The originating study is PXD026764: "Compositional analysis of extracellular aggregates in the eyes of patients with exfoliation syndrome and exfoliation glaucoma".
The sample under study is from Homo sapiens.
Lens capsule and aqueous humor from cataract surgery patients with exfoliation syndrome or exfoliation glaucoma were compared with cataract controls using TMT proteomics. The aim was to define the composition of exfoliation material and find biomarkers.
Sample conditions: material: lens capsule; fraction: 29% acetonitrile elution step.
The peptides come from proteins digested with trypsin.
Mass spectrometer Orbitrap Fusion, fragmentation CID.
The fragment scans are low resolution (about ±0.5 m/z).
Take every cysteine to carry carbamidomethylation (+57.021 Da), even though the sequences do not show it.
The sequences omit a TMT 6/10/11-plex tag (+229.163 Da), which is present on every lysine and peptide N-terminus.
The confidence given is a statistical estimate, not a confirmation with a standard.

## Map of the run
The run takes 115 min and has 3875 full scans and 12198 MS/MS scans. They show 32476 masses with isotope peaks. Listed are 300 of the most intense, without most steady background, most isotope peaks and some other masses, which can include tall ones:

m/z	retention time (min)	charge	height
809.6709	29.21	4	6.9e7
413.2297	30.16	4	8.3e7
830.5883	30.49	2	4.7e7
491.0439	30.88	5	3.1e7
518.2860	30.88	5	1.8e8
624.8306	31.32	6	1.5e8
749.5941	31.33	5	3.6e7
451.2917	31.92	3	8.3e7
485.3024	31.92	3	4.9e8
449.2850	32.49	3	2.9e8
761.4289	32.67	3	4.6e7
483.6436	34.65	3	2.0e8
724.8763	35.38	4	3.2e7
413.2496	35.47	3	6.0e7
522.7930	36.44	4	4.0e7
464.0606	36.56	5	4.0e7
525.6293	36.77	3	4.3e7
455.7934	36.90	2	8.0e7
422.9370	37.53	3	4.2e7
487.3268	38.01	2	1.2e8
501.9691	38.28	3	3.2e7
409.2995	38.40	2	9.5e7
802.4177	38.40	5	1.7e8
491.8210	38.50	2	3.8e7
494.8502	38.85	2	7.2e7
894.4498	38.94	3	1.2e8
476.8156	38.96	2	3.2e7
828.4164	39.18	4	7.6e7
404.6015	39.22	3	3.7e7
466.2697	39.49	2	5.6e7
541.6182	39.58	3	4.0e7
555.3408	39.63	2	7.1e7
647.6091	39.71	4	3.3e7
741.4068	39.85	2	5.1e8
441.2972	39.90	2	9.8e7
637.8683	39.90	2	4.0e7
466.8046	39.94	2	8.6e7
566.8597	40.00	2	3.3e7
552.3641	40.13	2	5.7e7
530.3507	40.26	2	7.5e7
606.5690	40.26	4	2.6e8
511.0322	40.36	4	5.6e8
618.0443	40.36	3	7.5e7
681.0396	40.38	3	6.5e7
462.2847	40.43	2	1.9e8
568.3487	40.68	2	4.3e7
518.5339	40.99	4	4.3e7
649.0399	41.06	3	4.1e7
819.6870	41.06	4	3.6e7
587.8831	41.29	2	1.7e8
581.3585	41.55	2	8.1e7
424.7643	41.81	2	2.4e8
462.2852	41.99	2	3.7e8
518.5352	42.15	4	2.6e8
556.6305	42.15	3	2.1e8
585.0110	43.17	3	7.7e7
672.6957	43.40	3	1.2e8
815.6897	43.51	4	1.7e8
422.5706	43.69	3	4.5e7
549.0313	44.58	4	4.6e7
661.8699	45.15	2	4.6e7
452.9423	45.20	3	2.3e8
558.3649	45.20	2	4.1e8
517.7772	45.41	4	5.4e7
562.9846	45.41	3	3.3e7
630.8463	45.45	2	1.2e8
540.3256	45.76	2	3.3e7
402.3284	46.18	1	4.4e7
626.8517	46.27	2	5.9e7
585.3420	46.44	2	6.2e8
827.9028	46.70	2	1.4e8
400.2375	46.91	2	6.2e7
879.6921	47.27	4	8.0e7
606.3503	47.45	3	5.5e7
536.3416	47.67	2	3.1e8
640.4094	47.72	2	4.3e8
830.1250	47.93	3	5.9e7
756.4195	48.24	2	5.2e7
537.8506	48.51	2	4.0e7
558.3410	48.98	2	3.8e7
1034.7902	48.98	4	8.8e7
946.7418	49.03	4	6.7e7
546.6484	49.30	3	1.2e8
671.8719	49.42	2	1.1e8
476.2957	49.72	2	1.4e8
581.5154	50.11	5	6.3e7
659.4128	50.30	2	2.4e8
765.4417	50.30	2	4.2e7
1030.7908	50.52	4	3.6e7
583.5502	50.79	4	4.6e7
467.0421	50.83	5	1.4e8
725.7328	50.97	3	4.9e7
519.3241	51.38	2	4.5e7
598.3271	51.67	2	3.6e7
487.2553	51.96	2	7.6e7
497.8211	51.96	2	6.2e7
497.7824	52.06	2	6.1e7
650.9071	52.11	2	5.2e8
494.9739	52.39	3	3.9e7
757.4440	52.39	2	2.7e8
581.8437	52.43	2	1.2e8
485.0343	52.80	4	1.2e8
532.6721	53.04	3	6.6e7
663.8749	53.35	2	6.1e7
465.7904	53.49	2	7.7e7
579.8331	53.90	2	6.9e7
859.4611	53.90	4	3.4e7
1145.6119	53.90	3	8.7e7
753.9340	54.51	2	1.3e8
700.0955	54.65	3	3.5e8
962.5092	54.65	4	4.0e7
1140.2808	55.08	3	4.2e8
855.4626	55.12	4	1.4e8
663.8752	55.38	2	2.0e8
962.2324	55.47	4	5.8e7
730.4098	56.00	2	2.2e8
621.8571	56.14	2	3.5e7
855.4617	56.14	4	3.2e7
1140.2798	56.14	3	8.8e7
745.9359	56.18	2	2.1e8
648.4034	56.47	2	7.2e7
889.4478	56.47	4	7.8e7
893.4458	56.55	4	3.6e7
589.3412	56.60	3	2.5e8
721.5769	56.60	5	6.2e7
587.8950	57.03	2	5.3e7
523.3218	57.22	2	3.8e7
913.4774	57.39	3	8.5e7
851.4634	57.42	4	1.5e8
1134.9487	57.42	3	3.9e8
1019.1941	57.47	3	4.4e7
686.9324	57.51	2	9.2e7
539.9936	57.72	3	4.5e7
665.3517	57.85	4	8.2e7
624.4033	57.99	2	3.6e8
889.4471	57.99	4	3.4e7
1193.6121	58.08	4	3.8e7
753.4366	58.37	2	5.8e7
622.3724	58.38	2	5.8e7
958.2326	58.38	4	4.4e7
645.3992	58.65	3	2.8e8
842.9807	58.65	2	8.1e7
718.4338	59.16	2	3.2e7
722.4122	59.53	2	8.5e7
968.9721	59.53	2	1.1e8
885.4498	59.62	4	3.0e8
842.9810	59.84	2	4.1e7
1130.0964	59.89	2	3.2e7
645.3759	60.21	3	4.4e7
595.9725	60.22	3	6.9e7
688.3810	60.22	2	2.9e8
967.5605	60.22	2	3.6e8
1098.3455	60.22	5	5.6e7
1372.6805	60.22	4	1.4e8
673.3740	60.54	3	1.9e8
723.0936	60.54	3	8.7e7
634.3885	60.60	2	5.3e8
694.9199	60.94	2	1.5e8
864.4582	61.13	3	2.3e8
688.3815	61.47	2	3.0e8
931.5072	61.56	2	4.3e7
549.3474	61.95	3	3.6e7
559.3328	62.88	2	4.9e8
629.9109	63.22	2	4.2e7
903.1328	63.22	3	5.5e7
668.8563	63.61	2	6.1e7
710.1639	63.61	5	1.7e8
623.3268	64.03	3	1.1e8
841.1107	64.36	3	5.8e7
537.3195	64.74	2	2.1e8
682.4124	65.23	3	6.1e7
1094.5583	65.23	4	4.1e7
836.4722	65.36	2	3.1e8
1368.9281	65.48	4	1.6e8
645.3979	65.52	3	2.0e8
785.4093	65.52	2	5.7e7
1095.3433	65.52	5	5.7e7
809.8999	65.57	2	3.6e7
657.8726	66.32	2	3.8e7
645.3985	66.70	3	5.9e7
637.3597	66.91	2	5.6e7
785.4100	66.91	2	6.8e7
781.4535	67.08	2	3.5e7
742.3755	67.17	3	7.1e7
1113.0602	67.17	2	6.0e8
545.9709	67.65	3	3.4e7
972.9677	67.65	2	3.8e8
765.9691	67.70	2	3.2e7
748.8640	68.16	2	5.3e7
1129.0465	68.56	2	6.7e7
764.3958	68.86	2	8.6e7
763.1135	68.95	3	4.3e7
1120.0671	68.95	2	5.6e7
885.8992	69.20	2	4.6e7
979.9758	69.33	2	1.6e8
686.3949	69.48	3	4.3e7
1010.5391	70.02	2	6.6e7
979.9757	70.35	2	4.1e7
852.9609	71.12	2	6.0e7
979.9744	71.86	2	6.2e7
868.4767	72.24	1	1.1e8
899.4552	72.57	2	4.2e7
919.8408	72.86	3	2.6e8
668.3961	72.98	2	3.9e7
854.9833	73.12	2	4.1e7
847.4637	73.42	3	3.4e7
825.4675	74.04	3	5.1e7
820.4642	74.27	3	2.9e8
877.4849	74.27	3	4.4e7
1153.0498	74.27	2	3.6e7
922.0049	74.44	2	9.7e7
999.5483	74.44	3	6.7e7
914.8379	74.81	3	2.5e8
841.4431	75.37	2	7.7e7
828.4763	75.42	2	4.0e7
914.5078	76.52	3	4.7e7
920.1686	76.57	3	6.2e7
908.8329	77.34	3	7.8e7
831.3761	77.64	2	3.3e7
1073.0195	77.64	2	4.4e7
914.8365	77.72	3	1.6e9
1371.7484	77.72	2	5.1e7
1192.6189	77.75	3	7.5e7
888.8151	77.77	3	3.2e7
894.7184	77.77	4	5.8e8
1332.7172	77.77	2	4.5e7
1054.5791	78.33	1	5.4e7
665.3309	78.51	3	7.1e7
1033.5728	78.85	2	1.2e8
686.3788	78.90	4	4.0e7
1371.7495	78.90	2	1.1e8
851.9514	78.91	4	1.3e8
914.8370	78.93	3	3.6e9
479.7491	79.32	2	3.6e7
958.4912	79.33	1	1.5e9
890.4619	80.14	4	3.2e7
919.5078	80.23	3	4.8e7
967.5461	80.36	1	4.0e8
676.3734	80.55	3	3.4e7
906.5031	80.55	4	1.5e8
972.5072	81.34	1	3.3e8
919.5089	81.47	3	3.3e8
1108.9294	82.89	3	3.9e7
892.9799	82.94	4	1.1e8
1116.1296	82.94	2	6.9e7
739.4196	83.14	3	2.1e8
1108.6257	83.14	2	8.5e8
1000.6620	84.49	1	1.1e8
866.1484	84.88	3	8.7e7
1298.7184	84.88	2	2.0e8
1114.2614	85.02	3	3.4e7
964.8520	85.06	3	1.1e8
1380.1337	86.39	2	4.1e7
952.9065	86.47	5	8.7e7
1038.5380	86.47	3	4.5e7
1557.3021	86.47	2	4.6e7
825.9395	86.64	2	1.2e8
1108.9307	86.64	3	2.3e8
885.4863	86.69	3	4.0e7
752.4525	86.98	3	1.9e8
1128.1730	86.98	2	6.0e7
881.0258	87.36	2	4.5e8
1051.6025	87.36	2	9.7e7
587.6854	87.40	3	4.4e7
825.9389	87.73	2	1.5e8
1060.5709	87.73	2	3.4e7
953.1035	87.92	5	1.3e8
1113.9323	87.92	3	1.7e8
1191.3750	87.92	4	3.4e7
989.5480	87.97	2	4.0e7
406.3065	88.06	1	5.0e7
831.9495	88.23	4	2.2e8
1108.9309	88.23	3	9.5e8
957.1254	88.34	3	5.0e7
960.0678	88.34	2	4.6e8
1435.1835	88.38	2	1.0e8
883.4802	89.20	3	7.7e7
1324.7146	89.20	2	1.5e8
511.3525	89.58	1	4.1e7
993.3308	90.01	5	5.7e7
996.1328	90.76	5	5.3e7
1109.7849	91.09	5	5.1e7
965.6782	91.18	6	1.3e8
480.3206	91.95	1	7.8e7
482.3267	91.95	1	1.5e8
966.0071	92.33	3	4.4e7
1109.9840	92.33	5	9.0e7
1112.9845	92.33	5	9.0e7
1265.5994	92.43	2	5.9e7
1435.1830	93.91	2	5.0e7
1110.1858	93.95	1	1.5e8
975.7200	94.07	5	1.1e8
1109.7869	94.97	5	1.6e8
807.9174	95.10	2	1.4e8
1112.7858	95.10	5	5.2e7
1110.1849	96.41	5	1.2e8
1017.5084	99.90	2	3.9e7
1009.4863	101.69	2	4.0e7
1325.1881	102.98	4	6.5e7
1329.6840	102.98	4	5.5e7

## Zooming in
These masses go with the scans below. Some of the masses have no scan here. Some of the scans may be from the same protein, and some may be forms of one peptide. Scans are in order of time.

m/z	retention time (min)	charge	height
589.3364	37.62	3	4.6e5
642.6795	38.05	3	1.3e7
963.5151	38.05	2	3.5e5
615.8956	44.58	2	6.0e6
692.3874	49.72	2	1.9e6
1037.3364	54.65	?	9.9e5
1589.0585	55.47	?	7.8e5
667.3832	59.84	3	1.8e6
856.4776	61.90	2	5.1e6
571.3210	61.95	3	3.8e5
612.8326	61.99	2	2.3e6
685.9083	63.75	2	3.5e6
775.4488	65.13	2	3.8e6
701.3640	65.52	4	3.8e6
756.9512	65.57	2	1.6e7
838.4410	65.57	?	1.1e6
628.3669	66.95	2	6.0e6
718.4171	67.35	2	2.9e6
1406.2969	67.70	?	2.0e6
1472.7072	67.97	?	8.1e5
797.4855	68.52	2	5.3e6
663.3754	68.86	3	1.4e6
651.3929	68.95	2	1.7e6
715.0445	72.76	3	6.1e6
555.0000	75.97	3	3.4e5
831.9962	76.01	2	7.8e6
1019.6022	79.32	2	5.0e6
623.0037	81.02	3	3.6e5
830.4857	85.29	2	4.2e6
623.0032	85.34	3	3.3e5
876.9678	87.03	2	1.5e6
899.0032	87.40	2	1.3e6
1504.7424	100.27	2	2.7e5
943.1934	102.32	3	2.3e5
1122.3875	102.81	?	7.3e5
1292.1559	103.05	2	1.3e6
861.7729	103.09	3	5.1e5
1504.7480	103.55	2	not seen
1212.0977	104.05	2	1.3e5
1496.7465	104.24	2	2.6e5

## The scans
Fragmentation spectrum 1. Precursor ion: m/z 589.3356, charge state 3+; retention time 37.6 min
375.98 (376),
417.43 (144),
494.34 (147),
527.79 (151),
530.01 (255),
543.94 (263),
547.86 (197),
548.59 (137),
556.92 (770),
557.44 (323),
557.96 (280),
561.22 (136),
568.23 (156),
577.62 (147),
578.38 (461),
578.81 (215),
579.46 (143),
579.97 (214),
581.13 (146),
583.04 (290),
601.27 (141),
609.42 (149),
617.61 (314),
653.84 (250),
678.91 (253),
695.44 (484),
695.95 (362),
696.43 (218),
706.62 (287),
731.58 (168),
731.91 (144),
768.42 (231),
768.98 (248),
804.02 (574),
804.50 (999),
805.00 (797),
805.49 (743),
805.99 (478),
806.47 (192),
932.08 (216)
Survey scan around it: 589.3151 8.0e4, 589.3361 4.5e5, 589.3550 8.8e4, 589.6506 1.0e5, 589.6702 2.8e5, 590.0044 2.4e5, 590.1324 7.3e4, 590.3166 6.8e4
Interpreted peaks:
mz,ion
375.98,y1 +K
547.86,y3 +GD
678.91,y4 +M
932.08,y7 +PGV
417.43,b3²⁺ +SCK
494.34,b5²⁺ +PG
543.94,b6²⁺ +V
609.42,b7²⁺ +M
695.44,b9²⁺ +GD
530.01,y3-H2O
583.04,p-H2O³⁺
Best match: SCKPGVMGDK
ID confidence: 90%

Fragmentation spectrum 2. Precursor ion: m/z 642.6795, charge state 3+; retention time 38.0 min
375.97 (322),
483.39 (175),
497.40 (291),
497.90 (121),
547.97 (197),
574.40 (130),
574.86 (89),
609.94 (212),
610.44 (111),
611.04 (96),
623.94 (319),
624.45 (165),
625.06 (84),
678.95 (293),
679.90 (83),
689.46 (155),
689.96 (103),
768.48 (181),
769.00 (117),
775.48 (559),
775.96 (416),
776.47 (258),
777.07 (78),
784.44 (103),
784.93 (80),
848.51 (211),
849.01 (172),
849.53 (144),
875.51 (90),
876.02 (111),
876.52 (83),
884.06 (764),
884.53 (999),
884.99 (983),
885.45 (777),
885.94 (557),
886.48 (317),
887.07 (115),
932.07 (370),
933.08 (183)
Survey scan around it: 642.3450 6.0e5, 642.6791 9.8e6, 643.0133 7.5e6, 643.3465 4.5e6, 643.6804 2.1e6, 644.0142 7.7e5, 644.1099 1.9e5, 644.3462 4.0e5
Against scan 1, the neutral mass is about 160.03 Da heavier. Shared peaks include scan 1's y1, y3, y4 and y7. Moved by the same mass, divided by the ion's charge: scan 1's b3²⁺ to 497.40 (b4²⁺ here), b5²⁺ to 574.40 (b6²⁺ here), b6²⁺ to 623.94 (b7²⁺ here), b7²⁺ to 689.46 (b8²⁺ here), b9²⁺ to 775.48 (b10²⁺ here).
Interpreted peaks:
mz,ion
375.97,y1 +K
547.97,y3 +GD
678.95,y4 +M
932.07,y7 +PGV
768.48,y10²⁺ +SCK
497.40,b4²⁺
574.40,b6²⁺ +PG
623.94,b7²⁺ +V
689.46,b8²⁺ +M
775.48,b10²⁺ +GD
679.90,y4 isotope
933.08,y7 isotope
Best match: CSCKPGVMGDK
ID confidence: 98%

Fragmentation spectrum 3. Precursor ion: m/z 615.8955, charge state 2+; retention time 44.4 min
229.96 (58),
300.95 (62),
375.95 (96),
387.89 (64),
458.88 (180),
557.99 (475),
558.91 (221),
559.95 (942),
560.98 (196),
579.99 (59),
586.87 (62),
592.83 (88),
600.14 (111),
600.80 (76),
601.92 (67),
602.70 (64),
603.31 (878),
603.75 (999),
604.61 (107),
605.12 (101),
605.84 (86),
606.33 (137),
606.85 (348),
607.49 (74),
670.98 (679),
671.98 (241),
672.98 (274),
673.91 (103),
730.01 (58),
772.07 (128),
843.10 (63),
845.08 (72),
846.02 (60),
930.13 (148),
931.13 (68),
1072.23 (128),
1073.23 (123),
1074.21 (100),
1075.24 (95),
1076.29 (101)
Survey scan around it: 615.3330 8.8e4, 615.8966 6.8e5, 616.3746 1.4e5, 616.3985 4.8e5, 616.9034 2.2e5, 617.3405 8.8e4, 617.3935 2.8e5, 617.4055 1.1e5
Interpreted peaks:
mz,ion
375.95,y1 +K
559.95,y3 +PS
672.98,y4 +I
772.07,y5 +V
843.10,y6 +A
930.13,y7 +S
300.95,b1 +A
387.89,b2 +S
458.88,b3 +A
557.99,b4 +V
670.98,b5 +I
606.85,p-H2O²⁺
558.91,b4 isotope
560.98,y3 isotope
671.98,b5 isotope
673.91,y4 isotope
931.13,y7 isotope
Best match: ASAVIPSK
ID confidence: 98%

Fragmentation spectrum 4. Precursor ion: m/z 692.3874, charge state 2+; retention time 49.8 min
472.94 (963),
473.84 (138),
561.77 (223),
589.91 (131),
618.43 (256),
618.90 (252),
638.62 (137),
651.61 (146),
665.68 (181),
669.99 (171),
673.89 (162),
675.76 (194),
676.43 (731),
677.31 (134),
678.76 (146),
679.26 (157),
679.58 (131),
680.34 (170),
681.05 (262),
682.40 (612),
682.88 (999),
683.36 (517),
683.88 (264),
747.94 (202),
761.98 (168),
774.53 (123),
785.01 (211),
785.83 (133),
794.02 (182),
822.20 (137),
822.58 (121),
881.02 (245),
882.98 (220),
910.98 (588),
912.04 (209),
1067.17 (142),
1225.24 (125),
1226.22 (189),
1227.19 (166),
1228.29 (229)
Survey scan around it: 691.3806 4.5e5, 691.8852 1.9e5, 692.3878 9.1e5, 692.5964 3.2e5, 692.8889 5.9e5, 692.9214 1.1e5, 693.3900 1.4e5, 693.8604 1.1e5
Interpreted peaks:
mz,ion
472.94,y2 +PK
794.02,y5 +TGY
881.02,y6 +S
1067.17,y7 +W
589.91,b3 +SWS
747.94,b5 +TG
910.98,b6 +Y
618.90,y3-NH3
473.84,y2 isotope
912.04,b6 isotope
Best match: SWSTGYPK
ID confidence: 90%

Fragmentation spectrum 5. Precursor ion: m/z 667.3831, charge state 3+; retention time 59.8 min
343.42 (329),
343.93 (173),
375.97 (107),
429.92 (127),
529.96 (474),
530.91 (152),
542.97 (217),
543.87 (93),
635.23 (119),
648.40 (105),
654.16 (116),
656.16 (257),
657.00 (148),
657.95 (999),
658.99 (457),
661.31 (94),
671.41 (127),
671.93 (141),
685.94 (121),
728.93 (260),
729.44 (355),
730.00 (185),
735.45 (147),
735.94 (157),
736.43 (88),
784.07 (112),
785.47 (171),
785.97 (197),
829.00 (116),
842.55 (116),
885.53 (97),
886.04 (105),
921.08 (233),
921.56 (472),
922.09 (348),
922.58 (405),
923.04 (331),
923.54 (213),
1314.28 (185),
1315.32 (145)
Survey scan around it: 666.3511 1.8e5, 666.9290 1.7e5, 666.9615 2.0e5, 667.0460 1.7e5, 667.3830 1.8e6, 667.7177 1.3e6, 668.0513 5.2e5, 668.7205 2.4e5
Interpreted peaks:
mz,ion
375.97,y1 +K
529.96,y3 +PG
343.42,y4²⁺ +R
671.93,y10²⁺
729.44,y11²⁺ +N(deam)
785.97,y12²⁺ +I
842.55,y13²⁺ +I
429.92,b2 +SI
542.97,b3 +I
829.00,b6 +N(deam)GN
1314.28,b10
735.94,b11²⁺ +R
657.95,b4 or b10²⁺
784.07,b12²⁺ or y5-NH3
661.31,p-H2O³⁺
530.91,y3 isotope
543.87,b3 isotope
1315.32,b10 isotope
Best match: SIIN(deam)GNWAIDRPGK
ID confidence: 90%
Alternatives: SIINGN(deam)WAIDRPGK, probability 5%
The peaks do not settle the modification site.

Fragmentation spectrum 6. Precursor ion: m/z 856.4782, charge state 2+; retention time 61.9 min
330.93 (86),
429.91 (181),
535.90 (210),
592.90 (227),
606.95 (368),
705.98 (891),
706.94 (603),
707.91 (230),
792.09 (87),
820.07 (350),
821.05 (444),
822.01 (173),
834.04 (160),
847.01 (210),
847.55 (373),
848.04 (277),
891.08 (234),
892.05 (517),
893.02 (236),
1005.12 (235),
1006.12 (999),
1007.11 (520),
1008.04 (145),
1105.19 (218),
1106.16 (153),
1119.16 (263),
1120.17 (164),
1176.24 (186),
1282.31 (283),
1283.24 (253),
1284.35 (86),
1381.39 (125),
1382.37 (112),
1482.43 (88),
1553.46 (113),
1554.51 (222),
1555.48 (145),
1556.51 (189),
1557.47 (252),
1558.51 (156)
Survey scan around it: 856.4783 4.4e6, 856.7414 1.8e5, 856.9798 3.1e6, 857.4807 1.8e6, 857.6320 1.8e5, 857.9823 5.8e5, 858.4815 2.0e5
Interpreted peaks:
mz,ion
535.90,y2 +CK
606.95,y3 +A
705.98,y4 +V
821.05,y5 +D
892.05,y6 +A
1005.12,y7 +L
1119.16,y8 +N
1282.31,y9 +Y
1381.39,y10 +V
330.93,b1 +T
429.91,b2 +V
592.90,b3 +Y
820.07,b5 +NL
891.08,b6 +A
1006.12,b7 +D
1105.19,b8 +V
1176.24,b9 +A
792.09,a5
847.55,p-H2O²⁺
848.04,p-NH3²⁺
822.01,y5 isotope
893.02,y6 isotope
1007.11,b7 isotope
1106.16,b8 isotope
1120.17,y8 isotope
1283.24,y9 isotope
1382.37,y10 isotope
Best match: TVYNLADVACK
ID confidence: 99%

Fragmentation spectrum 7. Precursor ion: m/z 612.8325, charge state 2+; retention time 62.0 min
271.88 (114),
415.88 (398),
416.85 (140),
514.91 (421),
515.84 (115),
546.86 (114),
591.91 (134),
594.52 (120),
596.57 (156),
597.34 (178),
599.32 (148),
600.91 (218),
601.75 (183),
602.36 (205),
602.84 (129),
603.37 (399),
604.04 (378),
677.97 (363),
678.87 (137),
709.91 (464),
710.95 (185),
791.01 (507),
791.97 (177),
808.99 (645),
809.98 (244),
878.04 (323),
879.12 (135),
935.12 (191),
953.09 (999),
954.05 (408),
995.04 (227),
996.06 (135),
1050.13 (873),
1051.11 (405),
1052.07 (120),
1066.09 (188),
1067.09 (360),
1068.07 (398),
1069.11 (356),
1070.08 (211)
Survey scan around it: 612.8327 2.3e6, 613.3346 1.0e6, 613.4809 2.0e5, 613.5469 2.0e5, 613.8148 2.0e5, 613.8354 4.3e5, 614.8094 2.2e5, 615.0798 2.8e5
Interpreted peaks:
mz,ion
546.86,y5
709.91,y6 +Y
808.99,y7 +V
415.88,b1 +W
514.91,b2 +V
677.97,b3 +Y
791.01,b4 +L
878.04,b5 +S
935.12,b6 +G
1050.13,b7 +N(deam)
603.37,p-H2O²⁺
515.84,b2 isotope
678.87,b3 isotope
710.95,y6 isotope
809.98,y7 isotope
879.12,b5 isotope
1051.11,b7 isotope
Best match: WVYLSGN(deam)R
ID confidence: 90%

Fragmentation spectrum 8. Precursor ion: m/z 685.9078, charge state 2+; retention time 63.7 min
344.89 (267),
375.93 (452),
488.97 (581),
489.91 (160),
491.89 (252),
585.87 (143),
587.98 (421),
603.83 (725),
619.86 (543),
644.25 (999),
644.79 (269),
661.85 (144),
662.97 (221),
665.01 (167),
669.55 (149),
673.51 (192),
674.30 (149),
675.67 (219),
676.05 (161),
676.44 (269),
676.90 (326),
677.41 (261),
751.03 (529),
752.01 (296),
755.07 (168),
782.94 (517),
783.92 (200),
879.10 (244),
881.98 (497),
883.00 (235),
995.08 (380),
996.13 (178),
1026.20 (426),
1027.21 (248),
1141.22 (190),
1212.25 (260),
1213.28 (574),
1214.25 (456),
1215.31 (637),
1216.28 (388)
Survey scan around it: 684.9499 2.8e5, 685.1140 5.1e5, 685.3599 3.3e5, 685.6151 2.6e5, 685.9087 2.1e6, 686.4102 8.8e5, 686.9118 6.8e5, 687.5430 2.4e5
Interpreted peaks:
mz,ion
375.93,y1 +K
488.97,y2 +L
587.98,y3 +V
751.03,y4 +Y
879.10,y5 +Q
1026.20,y6 +F
344.89,b1 +D
491.89,b2 +F
619.86,b3 +Q
782.94,b4 +Y
881.98,b5 +V
995.08,b6 +L
676.90,p-H2O²⁺
489.91,y2 isotope
752.01,y4 isotope
783.92,b4 isotope
883.00,b5 isotope
996.13,b6 isotope
1027.21,y6 isotope
Best match: DFQYVLK
ID confidence: 98%

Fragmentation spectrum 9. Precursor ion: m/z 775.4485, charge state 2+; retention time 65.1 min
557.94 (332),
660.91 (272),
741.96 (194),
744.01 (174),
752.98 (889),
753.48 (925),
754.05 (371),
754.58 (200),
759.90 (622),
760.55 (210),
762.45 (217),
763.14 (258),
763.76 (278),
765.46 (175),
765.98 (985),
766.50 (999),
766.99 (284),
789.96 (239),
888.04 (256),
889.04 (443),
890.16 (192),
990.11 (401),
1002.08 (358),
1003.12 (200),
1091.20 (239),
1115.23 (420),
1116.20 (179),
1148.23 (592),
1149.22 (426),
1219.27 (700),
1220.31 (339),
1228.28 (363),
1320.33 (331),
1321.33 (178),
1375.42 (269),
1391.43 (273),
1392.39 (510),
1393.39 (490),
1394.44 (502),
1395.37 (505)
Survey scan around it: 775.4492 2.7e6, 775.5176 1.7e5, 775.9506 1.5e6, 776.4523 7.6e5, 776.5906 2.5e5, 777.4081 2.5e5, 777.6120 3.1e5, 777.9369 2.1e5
Interpreted peaks:
mz,ion
789.96,y6
889.04,y7 +V
990.11,y8 +T
1091.20,y9 +T
1148.23,y10 +G
1219.27,y11 +A
660.91,b5
888.04,b7 +VQ
1002.08,b8 +N
1115.23,b9 +I
1228.28,b10 +L
1375.42,b11 +F
741.96,b6-H2O
765.98,p-H2O²⁺
890.16,y7 isotope
1003.12,b8 isotope
1116.20,b9 isotope
1149.22,y10 isotope
1220.31,y11 isotope
Best match: TAGTTVQNILFR
ID confidence: 99%

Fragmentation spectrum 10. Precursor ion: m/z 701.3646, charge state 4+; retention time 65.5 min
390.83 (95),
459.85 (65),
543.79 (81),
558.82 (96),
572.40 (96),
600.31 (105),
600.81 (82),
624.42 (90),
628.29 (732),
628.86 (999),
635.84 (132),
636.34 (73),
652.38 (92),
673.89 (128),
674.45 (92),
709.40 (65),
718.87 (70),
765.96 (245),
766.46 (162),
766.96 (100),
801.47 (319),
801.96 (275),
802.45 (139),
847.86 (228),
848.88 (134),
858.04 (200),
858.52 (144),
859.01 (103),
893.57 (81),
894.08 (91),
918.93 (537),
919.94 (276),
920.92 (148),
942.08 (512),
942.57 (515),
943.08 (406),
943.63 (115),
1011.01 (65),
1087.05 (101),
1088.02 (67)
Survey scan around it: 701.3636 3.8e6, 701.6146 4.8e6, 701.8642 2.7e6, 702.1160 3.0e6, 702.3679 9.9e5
Interpreted peaks: none made
Best match: unidentified

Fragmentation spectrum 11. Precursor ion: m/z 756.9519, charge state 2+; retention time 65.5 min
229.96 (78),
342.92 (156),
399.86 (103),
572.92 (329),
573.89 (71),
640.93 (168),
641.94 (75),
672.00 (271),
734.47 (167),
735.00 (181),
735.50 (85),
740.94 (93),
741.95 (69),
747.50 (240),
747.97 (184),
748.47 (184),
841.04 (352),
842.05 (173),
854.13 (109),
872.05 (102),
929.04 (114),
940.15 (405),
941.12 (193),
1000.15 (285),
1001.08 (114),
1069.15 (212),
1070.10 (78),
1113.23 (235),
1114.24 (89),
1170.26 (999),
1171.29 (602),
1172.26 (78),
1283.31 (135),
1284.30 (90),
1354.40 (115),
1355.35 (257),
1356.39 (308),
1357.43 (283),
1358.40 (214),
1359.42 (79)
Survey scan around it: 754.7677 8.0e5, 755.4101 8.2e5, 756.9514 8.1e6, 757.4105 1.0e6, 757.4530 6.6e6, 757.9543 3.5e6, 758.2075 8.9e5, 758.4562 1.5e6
Interpreted peaks:
mz,ion
399.86,y4
640.93,y7 +GAL
841.04,y9 +SL
940.15,y10 +V
1069.15,y11 +E
1170.26,y12 +T
572.92,b3 +ITE
672.00,b4 +V
872.05,b6 +SL
1000.15,b8 +GA
1113.23,b9 +L
740.94,b5-H2O
854.13,b6-H2O
342.92,b1 or y3
747.50,p-H2O²⁺
573.89,b3 isotope
641.94,y7 isotope
842.05,y9 isotope
941.12,y10 isotope
1001.08,b8 isotope
1070.10,y11 isotope
1114.24,b9 isotope
1171.29,y12 isotope
Best match: ITEVSLGALGPAR
ID confidence: 99%

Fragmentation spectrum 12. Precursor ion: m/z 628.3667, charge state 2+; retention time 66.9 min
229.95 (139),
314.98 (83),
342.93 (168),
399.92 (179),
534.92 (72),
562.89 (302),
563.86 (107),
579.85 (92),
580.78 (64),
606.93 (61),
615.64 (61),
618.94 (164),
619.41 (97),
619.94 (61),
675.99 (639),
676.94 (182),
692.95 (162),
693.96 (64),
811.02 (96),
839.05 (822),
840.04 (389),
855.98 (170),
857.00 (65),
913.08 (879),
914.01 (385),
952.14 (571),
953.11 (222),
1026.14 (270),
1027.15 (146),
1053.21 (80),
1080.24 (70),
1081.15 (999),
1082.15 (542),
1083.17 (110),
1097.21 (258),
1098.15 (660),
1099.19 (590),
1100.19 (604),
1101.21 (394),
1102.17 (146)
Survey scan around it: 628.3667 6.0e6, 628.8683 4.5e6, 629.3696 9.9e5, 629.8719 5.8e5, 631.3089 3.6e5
Interpreted peaks:
mz,ion
579.85,y4
692.95,y5 +L
855.98,y6 +Y
913.08,y7 +G
342.93,b1 +L
399.92,b2 +G
562.89,b3 +Y
675.99,b4 +L
839.05,b5 +Y
952.14,b6 +L
1081.15,b7 +E
314.98,a1
534.92,a3
1053.21,a7
618.94,p-H2O²⁺
563.86,b3 isotope
676.94,b4 isotope
693.96,y5 isotope
840.04,b5 isotope
857.00,y6 isotope
914.01,y7 isotope
953.11,b6 isotope
1082.15,b7 isotope
Best match: LGYLYLER
ID confidence: 99%

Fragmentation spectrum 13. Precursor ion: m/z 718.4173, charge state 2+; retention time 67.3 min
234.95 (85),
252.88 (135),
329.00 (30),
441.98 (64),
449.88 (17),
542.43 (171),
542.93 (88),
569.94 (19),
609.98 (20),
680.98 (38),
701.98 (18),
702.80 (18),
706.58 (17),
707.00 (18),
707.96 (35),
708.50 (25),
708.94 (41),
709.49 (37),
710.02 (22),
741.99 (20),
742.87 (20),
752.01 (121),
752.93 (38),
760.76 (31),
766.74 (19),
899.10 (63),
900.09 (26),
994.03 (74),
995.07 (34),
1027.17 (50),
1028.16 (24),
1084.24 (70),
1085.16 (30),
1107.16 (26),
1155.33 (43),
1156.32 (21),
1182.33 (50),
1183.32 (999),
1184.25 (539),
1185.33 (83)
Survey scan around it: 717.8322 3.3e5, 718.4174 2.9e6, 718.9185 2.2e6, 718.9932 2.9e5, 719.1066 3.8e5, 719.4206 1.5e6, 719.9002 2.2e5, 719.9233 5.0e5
Interpreted peaks:
mz,ion
252.88,y2 +PH
994.03,y10
1107.16,y11 +I
329.00,b1 +V
441.98,b2 +I
609.98,b4 +PA
680.98,b5 +A
752.01,b6 +A
899.10,b7 +F
1027.17,b8 +Q
1084.24,b9 +G
1183.32,b10 +V
234.95,y2-H2O
1155.33,a10
752.93,b6 isotope
900.09,b7 isotope
995.07,y10 isotope
1028.16,b8 isotope
1085.16,b9 isotope
1184.25,b10 isotope
Best match: VIPAAAFQGVPH
ID confidence: 99%

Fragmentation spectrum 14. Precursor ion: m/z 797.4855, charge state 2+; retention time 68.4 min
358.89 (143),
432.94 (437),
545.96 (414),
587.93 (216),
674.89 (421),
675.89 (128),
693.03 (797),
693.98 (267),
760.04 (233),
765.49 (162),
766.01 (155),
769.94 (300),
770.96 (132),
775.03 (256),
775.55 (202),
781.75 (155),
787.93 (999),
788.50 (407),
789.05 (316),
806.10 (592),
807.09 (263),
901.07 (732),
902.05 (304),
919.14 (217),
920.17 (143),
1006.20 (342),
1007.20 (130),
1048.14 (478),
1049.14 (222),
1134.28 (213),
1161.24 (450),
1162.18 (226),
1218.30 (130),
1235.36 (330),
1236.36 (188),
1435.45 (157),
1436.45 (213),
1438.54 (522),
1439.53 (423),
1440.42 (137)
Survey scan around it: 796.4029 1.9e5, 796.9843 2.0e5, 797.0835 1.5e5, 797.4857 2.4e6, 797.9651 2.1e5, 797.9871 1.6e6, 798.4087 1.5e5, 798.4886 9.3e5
Interpreted peaks:
mz,ion
432.94,y2 +GK
545.96,y3 +I
693.03,y4 +F
806.10,y5 +L
919.14,y6 +L
674.89,b5
901.07,b7 +LL
1048.14,b8 +F
1161.24,b9 +I
1218.30,b10 +G
358.89,y1-NH3
769.94,b6-H2O
760.04,a6
788.50,p-H2O²⁺
675.89,b5 isotope
693.98,y4 isotope
770.96,b6-H2O isotope
807.09,y5 isotope
902.05,b7 isotope
920.17,y6 isotope
1049.14,b8 isotope
1162.18,b9 isotope
Best match: TDTGALLFIGK
ID confidence: 99%

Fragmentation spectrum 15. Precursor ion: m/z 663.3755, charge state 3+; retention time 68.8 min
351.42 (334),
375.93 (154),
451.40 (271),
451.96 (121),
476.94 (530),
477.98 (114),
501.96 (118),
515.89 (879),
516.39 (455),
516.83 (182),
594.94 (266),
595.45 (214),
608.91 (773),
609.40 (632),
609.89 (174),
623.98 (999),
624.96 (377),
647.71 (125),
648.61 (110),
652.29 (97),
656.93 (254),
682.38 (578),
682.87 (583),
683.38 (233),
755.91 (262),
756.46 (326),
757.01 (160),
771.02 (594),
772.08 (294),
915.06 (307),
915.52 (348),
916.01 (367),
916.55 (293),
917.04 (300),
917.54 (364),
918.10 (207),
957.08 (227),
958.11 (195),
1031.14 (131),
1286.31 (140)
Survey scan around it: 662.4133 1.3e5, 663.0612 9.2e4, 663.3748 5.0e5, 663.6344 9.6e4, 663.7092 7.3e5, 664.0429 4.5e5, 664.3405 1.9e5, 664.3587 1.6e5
Interpreted peaks:
mz,ion
375.93,y1 +K
476.94,y2 +T
623.98,y3 +F
771.02,y4 +F
957.08,y5 +W
1286.31,y8 +AEE
351.42,b2²⁺ +KD
451.40,b4²⁺ +AE
1031.14,b5 +E
515.89,b5²⁺
608.91,b6²⁺ +W
682.87,b7²⁺ +F
756.46,b8²⁺ +F
477.98,y2 isotope
624.96,y3 isotope
772.08,y4 isotope
Best match: KDAEEWFFTK
ID confidence: 99%

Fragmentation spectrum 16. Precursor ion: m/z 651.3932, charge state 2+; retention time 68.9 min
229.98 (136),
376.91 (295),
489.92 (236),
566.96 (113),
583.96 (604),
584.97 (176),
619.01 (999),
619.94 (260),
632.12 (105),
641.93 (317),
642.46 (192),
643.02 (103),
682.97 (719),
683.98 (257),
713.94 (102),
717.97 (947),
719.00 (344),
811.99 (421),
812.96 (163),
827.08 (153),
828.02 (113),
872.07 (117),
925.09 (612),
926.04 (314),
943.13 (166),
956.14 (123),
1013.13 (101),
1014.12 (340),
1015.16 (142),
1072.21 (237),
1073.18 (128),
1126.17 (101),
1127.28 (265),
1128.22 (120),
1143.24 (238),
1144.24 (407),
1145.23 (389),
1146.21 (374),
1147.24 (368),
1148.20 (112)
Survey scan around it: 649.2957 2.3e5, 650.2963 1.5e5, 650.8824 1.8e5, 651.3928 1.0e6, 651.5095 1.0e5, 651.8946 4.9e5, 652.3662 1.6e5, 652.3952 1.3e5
Interpreted peaks:
mz,ion
583.96,y6
682.97,y7 +V
811.99,y8 +Q(deam)
925.09,y9 +L
376.91,b1 +F
489.92,b2 +L
619.01,b3 +Q(deam)
717.97,b4 +V
872.07,b6 +PG
943.13,b7 +A
1014.12,b8 +A
1127.28,b9 +L
566.96,y6-NH3
641.93,p-H2O²⁺
584.97,y6 isotope
619.94,b3 isotope
683.98,y7 isotope
719.00,b4 isotope
812.96,y8 isotope
926.04,y9 isotope
1015.16,b8 isotope
1128.22,b9 isotope
Best match: FLQ(deam)VPGAALR
ID confidence: 99%

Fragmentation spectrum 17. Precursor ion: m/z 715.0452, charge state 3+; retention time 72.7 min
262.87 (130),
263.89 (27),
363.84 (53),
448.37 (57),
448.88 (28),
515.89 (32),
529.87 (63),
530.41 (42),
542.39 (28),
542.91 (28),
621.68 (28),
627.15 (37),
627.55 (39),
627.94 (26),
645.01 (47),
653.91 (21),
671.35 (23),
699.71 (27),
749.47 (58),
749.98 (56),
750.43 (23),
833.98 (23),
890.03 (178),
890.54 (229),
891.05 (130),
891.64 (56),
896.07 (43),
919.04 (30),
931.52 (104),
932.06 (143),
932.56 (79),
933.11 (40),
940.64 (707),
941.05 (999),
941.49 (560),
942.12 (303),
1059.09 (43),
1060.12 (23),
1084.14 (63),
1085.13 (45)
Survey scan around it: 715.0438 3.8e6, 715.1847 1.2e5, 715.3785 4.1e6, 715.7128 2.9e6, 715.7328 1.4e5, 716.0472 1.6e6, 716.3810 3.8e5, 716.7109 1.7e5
Interpreted peaks:
mz,ion
262.87,y2 +PF
363.84,y3 +T
645.01,y6 +PAL
1084.14,y9 +PWR
542.39,y9²⁺
896.07,b6
448.37,b6²⁺
1059.09,b7 +Y
749.47,b10²⁺ +PWR
890.54,b13²⁺ +PAL
941.05,b14²⁺ +T
931.52,b14-H2O²⁺
1060.12,b7 isotope
1085.13,y9 isotope
Best match: LHEATDYPWRPALTPF
ID confidence: 85%

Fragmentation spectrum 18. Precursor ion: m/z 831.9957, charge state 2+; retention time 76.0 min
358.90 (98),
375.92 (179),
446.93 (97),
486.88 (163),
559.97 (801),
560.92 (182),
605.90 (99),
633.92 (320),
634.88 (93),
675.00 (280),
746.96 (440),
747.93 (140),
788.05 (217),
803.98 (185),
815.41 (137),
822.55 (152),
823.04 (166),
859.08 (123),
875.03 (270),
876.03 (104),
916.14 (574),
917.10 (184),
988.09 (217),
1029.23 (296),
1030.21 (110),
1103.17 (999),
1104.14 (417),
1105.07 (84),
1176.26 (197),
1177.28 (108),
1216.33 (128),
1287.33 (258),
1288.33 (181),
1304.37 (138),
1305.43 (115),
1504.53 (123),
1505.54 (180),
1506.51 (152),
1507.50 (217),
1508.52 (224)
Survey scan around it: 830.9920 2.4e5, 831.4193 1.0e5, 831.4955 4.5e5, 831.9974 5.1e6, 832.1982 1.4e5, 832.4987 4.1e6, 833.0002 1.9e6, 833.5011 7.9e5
Interpreted peaks:
mz,ion
375.92,y1 +K
446.93,y2 +A
559.97,y3 +L
675.00,y4 +D
788.05,y5 +L
859.08,y6 +A
916.14,y7 +G
1029.23,y8 +L
1176.26,y9 +F
1304.37,y10 +Q
358.90,b1 +E
486.88,b2 +Q
633.92,b3 +F
746.96,b4 +L
803.98,b5 +G
875.03,b6 +A
988.09,b7 +L
1103.17,b8 +D
1216.33,b9 +L
1287.33,b10 +A
605.90,a3
822.55,p-H2O²⁺
560.92,y3 isotope
634.88,b3 isotope
747.93,b4 isotope
876.03,b6 isotope
917.10,y7 isotope
1030.21,y8 isotope
1104.14,b8 isotope
1177.28,y9 isotope
1288.33,b10 isotope
1305.43,y10 isotope
Best match: EQFLGALDLAK
ID confidence: 99%

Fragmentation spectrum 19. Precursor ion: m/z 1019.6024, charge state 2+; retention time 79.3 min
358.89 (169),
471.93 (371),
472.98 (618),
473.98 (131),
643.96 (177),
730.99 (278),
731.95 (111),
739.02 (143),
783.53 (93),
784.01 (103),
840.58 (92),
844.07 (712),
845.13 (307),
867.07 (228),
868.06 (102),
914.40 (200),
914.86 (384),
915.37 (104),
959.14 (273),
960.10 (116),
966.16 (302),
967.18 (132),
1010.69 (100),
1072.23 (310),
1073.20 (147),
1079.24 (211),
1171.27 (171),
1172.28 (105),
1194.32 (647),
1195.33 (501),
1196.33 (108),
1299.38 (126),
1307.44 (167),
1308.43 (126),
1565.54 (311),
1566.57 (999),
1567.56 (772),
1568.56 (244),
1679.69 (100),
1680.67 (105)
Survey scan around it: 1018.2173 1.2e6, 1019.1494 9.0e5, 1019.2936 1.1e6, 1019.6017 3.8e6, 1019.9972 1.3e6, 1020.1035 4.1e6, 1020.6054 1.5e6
Interpreted peaks:
mz,ion
472.98,y2 +PK
643.96,y4 +GN
730.99,y5 +S
844.07,y6 +L
959.14,y7 +D
1072.23,y8 +L
1171.27,y9 +V
1299.38,y10 +Q
1566.57,y13 +PGL
783.53,y13²⁺
1679.69,y14 +L
840.58,y14²⁺
471.93,b2 +EL
739.02,b5 +PGL
867.07,b6 +Q
966.16,b7 +V
1079.24,b8 +L
1194.32,b9 +D
1307.44,b10 +L
1565.54,b13 +SGN
358.89,b1 or y1-NH3
473.98,y2 isotope
731.95,y5 isotope
845.13,y6 isotope
868.06,b6 isotope
960.10,y7 isotope
967.18,b7 isotope
1073.20,y8 isotope
1172.28,y9 isotope
1195.33,b9 isotope
1308.43,b10 isotope
1567.56,y13 isotope
1680.67,y14 isotope
Best match: ELPGLQVLDLSGNPK
ID confidence: 99%

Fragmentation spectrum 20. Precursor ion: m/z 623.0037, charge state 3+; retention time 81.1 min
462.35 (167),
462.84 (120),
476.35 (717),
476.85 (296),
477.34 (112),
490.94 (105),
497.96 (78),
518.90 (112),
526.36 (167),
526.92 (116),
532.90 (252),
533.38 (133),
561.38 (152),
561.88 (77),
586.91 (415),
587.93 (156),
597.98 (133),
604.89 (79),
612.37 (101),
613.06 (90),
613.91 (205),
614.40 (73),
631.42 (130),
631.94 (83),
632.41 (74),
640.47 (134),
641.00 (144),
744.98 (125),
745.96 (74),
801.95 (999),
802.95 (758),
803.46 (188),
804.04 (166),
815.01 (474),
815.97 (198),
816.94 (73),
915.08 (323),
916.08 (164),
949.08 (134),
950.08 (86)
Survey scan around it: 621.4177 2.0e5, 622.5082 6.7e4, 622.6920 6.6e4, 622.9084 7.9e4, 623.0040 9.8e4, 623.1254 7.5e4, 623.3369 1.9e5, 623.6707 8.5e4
Interpreted peaks:
mz,ion
597.98,y4
744.98,y5 +F
801.95,y6 +G
915.08,y7 +L
526.36,y8²⁺ +H
641.00,y10²⁺ +ID
586.91,b3 +IEN(deam)
815.01,b5 +ID
476.35,b6²⁺ +H
532.90,b7²⁺ +L
561.38,b8²⁺ +G
587.93,b3 isotope
745.96,y5 isotope
815.97,b5 isotope
916.08,y7 isotope
Best match: IEN(deam)IDHLGFFIYR
ID confidence: 95%

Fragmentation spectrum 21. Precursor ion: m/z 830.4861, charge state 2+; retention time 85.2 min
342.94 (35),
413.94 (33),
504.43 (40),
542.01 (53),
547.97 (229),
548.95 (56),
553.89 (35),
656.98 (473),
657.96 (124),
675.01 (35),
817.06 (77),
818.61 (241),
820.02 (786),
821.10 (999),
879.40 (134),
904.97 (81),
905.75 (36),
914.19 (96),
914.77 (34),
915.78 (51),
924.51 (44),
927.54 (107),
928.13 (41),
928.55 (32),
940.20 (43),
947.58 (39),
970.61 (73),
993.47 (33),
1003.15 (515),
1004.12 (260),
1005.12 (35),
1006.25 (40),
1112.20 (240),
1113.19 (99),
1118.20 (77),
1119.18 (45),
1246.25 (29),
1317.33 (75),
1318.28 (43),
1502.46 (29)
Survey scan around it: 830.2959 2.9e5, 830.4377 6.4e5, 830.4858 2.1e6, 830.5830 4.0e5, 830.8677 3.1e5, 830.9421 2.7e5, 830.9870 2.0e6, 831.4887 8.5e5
Interpreted peaks:
mz,ion
547.97,y4
1003.15,y9
1118.20,y10 +N(deam)
1246.25,y11 +Q
1317.33,y12 +A
342.94,b1 +I
413.94,b2 +A
542.01,b3 +Q
656.98,b4 +N(deam)
940.20,b7 +GIL
1112.20,b9 +GD
928.13,y8-H2O
821.10,p-H2O²⁺
548.95,y4 isotope
657.96,b4 isotope
1004.12,y9 isotope
1113.19,b9 isotope
1119.18,y10 isotope
1318.28,y12 isotope
Best match: IAQN(deam)GILGDFIIR
ID confidence: 95%

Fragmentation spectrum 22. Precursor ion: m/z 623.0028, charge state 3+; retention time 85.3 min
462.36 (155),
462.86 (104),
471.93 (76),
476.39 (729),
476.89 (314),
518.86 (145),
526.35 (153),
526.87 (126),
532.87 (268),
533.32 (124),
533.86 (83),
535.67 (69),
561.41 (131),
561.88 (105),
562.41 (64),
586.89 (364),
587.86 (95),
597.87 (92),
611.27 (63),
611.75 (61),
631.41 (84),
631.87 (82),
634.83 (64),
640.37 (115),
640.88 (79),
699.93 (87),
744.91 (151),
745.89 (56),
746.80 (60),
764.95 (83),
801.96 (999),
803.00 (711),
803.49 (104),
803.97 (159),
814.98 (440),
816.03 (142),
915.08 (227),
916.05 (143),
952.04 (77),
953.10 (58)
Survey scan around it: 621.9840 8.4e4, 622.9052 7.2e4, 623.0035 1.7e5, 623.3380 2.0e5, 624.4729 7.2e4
The same precursor as scan 20, but 4 min later. Shared peaks include that scan's b6²⁺, b7²⁺, b8²⁺, y4, y5, y6, y7 and y8²⁺.
Interpreted peaks:
mz,ion
597.87,y4
744.91,y5 +F
801.96,y6 +G
915.08,y7 +L
526.35,y8²⁺ +H
640.37,y10²⁺ +ID
471.93,b2 +IE
586.89,b3 +N(deam)
699.93,b4 +I
814.98,b5 +D
952.04,b6 +H
476.39,b6²⁺
532.87,b7²⁺ +L
561.41,b8²⁺ +G
764.95,b11²⁺ +FFI
587.86,b3 isotope
745.89,y5 isotope
816.03,b5 isotope
916.05,y7 isotope
953.10,b6 isotope
Best match: IEN(deam)IDHLGFFIYR
ID confidence: 98%

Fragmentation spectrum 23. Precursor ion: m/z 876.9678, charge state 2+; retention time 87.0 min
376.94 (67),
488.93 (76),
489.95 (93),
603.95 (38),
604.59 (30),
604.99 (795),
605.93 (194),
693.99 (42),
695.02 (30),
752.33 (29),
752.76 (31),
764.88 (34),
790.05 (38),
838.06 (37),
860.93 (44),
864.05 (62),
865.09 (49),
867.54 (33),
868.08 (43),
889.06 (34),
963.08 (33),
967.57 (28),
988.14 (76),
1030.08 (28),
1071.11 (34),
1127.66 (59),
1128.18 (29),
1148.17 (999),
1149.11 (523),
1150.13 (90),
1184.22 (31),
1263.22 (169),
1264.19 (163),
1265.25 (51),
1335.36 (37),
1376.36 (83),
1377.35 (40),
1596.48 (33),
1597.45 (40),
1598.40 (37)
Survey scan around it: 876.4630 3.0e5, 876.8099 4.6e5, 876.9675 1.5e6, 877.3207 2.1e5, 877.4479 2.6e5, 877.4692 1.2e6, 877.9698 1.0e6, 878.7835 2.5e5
Interpreted peaks:
mz,ion
488.93,y4
764.88,y6 +FE
864.05,y7 +V
963.08,y8 +V
1148.17,y10 +GQ
1263.22,y11 +N(deam)
1376.36,y12 +L
376.94,b1 +F
489.95,b2 +L
604.99,b3 +N(deam)
790.05,b5 +GQ
889.06,b6 +V
988.14,b7 +V
1335.36,b10 +FEA
867.54,p-H2O²⁺
605.93,b3 isotope
1149.11,y10 isotope
1264.19,y11 isotope
1377.35,y12 isotope
Best match: FLN(deam)GQVVFEAWGR
ID confidence: 95%

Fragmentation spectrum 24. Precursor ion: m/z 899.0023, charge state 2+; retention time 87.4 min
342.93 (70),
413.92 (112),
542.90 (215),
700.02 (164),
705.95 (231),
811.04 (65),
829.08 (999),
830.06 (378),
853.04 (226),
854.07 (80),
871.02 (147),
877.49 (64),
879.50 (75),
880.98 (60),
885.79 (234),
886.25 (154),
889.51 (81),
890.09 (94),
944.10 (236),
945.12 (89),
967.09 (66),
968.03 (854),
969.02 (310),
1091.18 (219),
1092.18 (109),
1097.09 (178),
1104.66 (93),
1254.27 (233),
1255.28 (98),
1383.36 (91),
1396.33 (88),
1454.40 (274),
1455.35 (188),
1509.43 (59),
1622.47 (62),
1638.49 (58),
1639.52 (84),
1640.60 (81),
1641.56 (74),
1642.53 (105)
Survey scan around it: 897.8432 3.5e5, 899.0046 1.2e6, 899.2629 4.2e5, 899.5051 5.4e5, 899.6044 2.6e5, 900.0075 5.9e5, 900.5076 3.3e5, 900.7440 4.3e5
Interpreted peaks:
mz,ion
700.02,y6
829.08,y7 +E
944.10,y8 +D
1091.18,y9 +F
1254.27,y10 +Y
1383.36,y11 +E
1454.40,y12 +A
342.93,b1 +I
413.92,b2 +A
542.90,b3 +E
705.95,b4 +Y
853.04,b5 +F
968.03,b6 +D
1097.09,b7 +E
1396.33,b10 +SLV
1509.43,b11 +L
1622.47,b12 +L
811.04,y7-H2O
889.51,p-H2O²⁺
830.06,y7 isotope
854.07,b5 isotope
945.12,y8 isotope
969.02,b6 isotope
1092.18,y9 isotope
1255.28,y10 isotope
1455.35,y12 isotope
Best match: IAEYFDESLVLLR
ID confidence: 99%

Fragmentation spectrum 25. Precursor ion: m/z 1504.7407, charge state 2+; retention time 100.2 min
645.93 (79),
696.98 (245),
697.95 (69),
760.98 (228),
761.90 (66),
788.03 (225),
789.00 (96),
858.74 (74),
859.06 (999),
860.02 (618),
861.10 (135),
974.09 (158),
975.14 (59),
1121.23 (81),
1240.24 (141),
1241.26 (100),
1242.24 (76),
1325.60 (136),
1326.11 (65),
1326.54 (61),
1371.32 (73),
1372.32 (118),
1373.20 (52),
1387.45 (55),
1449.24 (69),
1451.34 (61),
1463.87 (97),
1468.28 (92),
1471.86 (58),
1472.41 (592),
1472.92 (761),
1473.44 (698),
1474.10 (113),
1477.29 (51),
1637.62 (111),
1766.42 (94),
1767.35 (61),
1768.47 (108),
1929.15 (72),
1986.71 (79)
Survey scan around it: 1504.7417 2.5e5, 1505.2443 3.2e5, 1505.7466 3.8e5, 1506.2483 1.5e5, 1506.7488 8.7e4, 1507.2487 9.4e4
Interpreted peaks:
mz,ion
788.03,y4
859.06,y5 +A
974.09,y6 +N(deam)
1121.23,y7 +F
1371.32,y9 +SY
645.93,b4
760.98,b5 +N(deam)
1451.34,b11
1637.62,b12 +W
761.90,b5 isotope
789.00,y4 isotope
860.02,y5 isotope
975.14,y6 isotope
Best match: M(ox)VAVN(deam)YVGEELWSYFN(deam)APWEK
ID confidence: 60%

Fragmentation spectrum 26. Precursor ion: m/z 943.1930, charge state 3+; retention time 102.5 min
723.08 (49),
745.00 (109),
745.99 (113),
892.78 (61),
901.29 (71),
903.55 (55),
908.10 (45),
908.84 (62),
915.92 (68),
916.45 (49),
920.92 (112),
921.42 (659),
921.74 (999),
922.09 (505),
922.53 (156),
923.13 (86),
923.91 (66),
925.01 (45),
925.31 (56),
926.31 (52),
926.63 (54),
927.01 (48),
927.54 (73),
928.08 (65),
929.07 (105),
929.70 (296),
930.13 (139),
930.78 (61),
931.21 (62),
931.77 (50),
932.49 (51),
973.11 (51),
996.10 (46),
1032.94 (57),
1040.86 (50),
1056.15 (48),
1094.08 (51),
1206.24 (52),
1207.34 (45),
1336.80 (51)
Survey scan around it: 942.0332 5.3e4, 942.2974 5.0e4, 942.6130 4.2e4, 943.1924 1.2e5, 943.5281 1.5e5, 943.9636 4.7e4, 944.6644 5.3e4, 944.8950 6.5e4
Interpreted peaks: none made
Best match: unidentified

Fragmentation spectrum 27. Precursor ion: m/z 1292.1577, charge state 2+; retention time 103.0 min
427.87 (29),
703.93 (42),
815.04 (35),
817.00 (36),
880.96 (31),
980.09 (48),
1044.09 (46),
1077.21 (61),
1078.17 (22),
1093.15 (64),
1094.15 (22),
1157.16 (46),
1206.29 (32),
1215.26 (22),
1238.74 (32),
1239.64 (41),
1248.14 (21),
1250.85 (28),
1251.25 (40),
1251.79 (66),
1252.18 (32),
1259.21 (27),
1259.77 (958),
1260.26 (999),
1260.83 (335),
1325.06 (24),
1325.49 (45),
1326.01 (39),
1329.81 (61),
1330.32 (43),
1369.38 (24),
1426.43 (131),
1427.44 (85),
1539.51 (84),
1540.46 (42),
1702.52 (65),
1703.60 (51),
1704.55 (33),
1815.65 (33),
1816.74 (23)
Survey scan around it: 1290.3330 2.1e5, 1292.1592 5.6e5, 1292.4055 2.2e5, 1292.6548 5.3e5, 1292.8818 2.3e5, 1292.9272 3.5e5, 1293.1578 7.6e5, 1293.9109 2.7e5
Interpreted peaks:
mz,ion
815.04,y7
1077.21,y9 +YV
1206.29,y10 +E
1369.38,y11 +Y
1426.43,y12 +G
1539.51,y13 +L
1702.52,y14 +Y
1815.65,y15 +L
880.96,b5
1044.09,b6 +Y
1157.16,b7 +L
1078.17,y9 isotope
1427.44,y12 isotope
1540.46,y13 isotope
1703.60,y14 isotope
1816.74,y15 isotope
Best match: M(ox)DFELYLGYEYVTALQNLR
ID confidence: 90%

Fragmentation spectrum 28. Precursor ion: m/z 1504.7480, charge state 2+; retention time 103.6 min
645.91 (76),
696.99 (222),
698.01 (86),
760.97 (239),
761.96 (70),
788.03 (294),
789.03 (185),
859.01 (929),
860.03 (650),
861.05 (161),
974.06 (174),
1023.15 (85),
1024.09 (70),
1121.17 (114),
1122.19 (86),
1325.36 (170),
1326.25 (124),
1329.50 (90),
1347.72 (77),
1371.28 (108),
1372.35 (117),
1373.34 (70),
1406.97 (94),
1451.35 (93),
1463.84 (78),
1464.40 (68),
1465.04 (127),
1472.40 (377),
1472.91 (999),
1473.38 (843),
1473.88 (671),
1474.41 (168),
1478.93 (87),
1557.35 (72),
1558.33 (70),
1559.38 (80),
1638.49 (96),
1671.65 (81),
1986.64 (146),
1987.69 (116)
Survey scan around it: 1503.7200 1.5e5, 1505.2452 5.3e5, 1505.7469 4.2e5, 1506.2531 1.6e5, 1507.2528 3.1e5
Interpreted peaks:
mz,ion
788.03,y4
859.01,y5 +A
974.06,y6 +N(deam)
1121.17,y7 +F
1371.28,y9 +SY
1557.35,y10 +W
645.91,b4
760.97,b5 +N(deam)
1023.15,b7 +YV
1451.35,b11
761.96,b5 isotope
789.03,y4 isotope
860.03,y5 isotope
1024.09,b7 isotope
1122.19,y7 isotope
1558.33,y10 isotope
Best match: M(ox)VAVN(deam)YVGEELWSYFN(deam)APWEK
ID confidence: 55%

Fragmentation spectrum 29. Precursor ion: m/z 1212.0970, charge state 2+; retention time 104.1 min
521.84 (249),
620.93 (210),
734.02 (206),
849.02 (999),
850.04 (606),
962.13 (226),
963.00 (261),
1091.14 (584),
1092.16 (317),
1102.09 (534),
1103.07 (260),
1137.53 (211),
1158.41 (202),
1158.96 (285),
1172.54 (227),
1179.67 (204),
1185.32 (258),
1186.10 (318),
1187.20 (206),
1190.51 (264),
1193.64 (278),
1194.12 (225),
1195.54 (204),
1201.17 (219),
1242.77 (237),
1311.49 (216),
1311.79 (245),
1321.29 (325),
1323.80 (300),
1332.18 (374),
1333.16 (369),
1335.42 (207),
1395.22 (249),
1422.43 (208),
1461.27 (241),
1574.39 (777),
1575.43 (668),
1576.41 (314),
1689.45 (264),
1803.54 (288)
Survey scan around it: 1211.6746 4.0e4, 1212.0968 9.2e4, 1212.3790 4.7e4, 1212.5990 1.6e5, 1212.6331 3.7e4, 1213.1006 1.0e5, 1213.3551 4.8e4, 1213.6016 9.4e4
Interpreted peaks:
mz,ion
1102.09,y9
1201.17,y10 +V
1332.18,y11 +M
1461.27,y12 +E
1574.39,y13 +L
1689.45,y14 +D
521.84,b2 +EY
620.93,b3 +V
734.02,b4 +L
849.02,b5 +D
962.13,b6 +L
1091.14,b7 +E
1321.29,b9 +MV
1422.43,b10 +T
850.04,b5 isotope
1092.16,b7 isotope
1103.07,y9 isotope
1333.16,y11 isotope
1575.43,y13 isotope
Best match: EYVLDLEMVTMNSLMSYR
ID confidence: 99%

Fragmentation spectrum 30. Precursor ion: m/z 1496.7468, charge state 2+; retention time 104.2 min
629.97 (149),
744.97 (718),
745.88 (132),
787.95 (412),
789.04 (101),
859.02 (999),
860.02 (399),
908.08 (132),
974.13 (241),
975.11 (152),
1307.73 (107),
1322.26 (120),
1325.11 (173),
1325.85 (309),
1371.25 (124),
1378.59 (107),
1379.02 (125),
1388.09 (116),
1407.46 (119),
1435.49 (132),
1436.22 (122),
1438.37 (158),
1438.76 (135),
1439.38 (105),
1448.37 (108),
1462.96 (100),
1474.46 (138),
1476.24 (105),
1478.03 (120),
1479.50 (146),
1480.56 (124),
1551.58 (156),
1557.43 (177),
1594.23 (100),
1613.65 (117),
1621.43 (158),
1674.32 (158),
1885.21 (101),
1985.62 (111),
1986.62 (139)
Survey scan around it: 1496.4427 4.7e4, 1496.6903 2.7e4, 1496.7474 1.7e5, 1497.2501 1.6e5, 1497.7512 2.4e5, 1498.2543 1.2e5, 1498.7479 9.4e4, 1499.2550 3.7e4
Interpreted peaks:
mz,ion
787.95,y4
859.02,y5 +A
974.13,y6 +N(deam)
1371.25,y9 +SYF
1557.43,y10 +W
1985.62,y14
629.97,b4
744.97,b5 +N(deam)
908.08,b6 +Y
1322.26,b10
1435.49,b11 +L
1621.43,b12 +W
1407.46,a11
745.88,b5 isotope
789.04,y4 isotope
860.02,y5 isotope
975.11,y6 isotope
1986.62,y14 isotope
Best match: MVAVN(deam)YVGEELWSYFN(deam)APWEK
ID confidence: 95%

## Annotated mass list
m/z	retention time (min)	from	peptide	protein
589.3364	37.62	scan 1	SCKPGVMGDK	LAMC1
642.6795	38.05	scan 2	CSCKPGVMGDK	LAMC1
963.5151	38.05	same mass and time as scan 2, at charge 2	CSCKPGVMGDK	LAMC1
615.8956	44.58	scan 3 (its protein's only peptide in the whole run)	ASAVIPSK	ITIH5 (rests on one peptide)
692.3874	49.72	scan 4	SWSTGYPK	OLFM3
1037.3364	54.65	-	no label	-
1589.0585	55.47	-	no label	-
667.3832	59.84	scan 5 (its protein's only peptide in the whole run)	SIIN(deam)GNWAIDRPGK (site uncertain)	THSD4 (rests on one peptide)
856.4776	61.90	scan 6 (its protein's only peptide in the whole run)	TVYNLADVACK	WNT5A (rests on one peptide)
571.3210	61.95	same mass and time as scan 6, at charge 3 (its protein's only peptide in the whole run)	TVYNLADVACK	WNT5A (rests on one peptide)
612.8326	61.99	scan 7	WVYLSGN(deam)R	CHADL
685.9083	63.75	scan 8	DFQYVLK	OLFM3
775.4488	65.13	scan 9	TAGTTVQNILFR	GAL3ST3
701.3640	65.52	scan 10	no label	-
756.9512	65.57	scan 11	ITEVSLGALGPAR	CHADL
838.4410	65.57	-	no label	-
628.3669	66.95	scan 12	LGYLYLER	CHADL
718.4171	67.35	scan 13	VIPAAAFQGVPH	CHADL
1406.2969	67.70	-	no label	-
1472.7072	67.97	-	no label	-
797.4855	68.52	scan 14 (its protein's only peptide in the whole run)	TDTGALLFIGK	SERPINF1 (rests on one peptide)
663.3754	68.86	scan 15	KDAEEWFFTK	KRT14 (or a close relative), a contaminant
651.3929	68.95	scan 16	FLQ(deam)VPGAALR	CHADL
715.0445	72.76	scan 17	LHEATDYPWRPALTPF	LAMC1
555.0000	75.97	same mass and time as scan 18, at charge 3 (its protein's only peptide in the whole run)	EQFLGALDLAK	DCT (rests on one peptide)
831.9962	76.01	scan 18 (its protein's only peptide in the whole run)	EQFLGALDLAK	DCT (rests on one peptide)
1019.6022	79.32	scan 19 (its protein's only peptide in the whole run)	ELPGLQVLDLSGNPK	TSKU (rests on one peptide)
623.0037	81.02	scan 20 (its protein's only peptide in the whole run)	IEN(deam)IDHLGFFIYR	ITM2B (rests on one peptide)
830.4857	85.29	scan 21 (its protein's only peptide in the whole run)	IAQN(deam)GILGDFIIR	ITIH5 (rests on one peptide)
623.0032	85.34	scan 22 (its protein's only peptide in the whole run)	IEN(deam)IDHLGFFIYR	ITM2B (rests on one peptide)
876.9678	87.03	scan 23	FLN(deam)GQVVFEAWGR	DIPK2A
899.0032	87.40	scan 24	IAEYFDESLVLLR	GAL3ST3
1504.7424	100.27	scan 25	M(ox)VAVN(deam)YVGEELWSYFN(deam)APWEK (uncertain)	DIPK2A, if the peptide is right
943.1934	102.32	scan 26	no label	-
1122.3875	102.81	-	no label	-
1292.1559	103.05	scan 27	M(ox)DFELYLGYEYVTALQNLR	TF of Bos taurus, a contaminant
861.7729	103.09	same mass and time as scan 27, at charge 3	M(ox)DFELYLGYEYVTALQNLR	TF of Bos taurus, a contaminant
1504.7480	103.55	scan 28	M(ox)VAVN(deam)YVGEELWSYFN(deam)APWEK (uncertain)	DIPK2A, if the peptide is right
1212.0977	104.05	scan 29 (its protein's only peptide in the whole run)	EYVLDLEMVTMNSLMSYR	EFEMP2 (rests on one peptide)
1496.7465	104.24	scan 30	MVAVN(deam)YVGEELWSYFN(deam)APWEK	DIPK2A

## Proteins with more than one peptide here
- Scans 1, 2 and 17: 3 peptides of Laminin subunit gamma-1 (LAMC1, P11047). These scans cover residues 416-426 and 627-642 of its 1609 residues.
- Scans 3 and 21: 2 peptides of Inter-alpha-trypsin inhibitor heavy chain H5 (ITIH5, Q86UX2). These scans cover residues 143-150 and 249-261 of its 942 residues.
- Scans 4 and 8: 2 peptides of Noelin-3 (OLFM3, Q96PB7). These scans cover residues 110-116 and 384-391 of its 478 residues.
- Scans 7, 11, 12, 13 and 16: 5 peptides of Chondroadherin-like protein (CHADL, Q6NUI6). These scans cover residues 76-87, 499-506, 509-518 and 549-569 of its 762 residues.
- Scans 9 and 24: 2 peptides of Galactose-3-O-sulfotransferase 3 (GAL3ST3, Q96A11). These scans cover residues 74-85 and 240-252 of its 431 residues.
- Scans 23 and 30: 2 peptides of Divergent protein kinase domain 2A (DIPK2A, Q8NDZ4). These scans cover residues 67-79 and 239-259 of its 430 residues. Scans 25 and 28 may belong here too.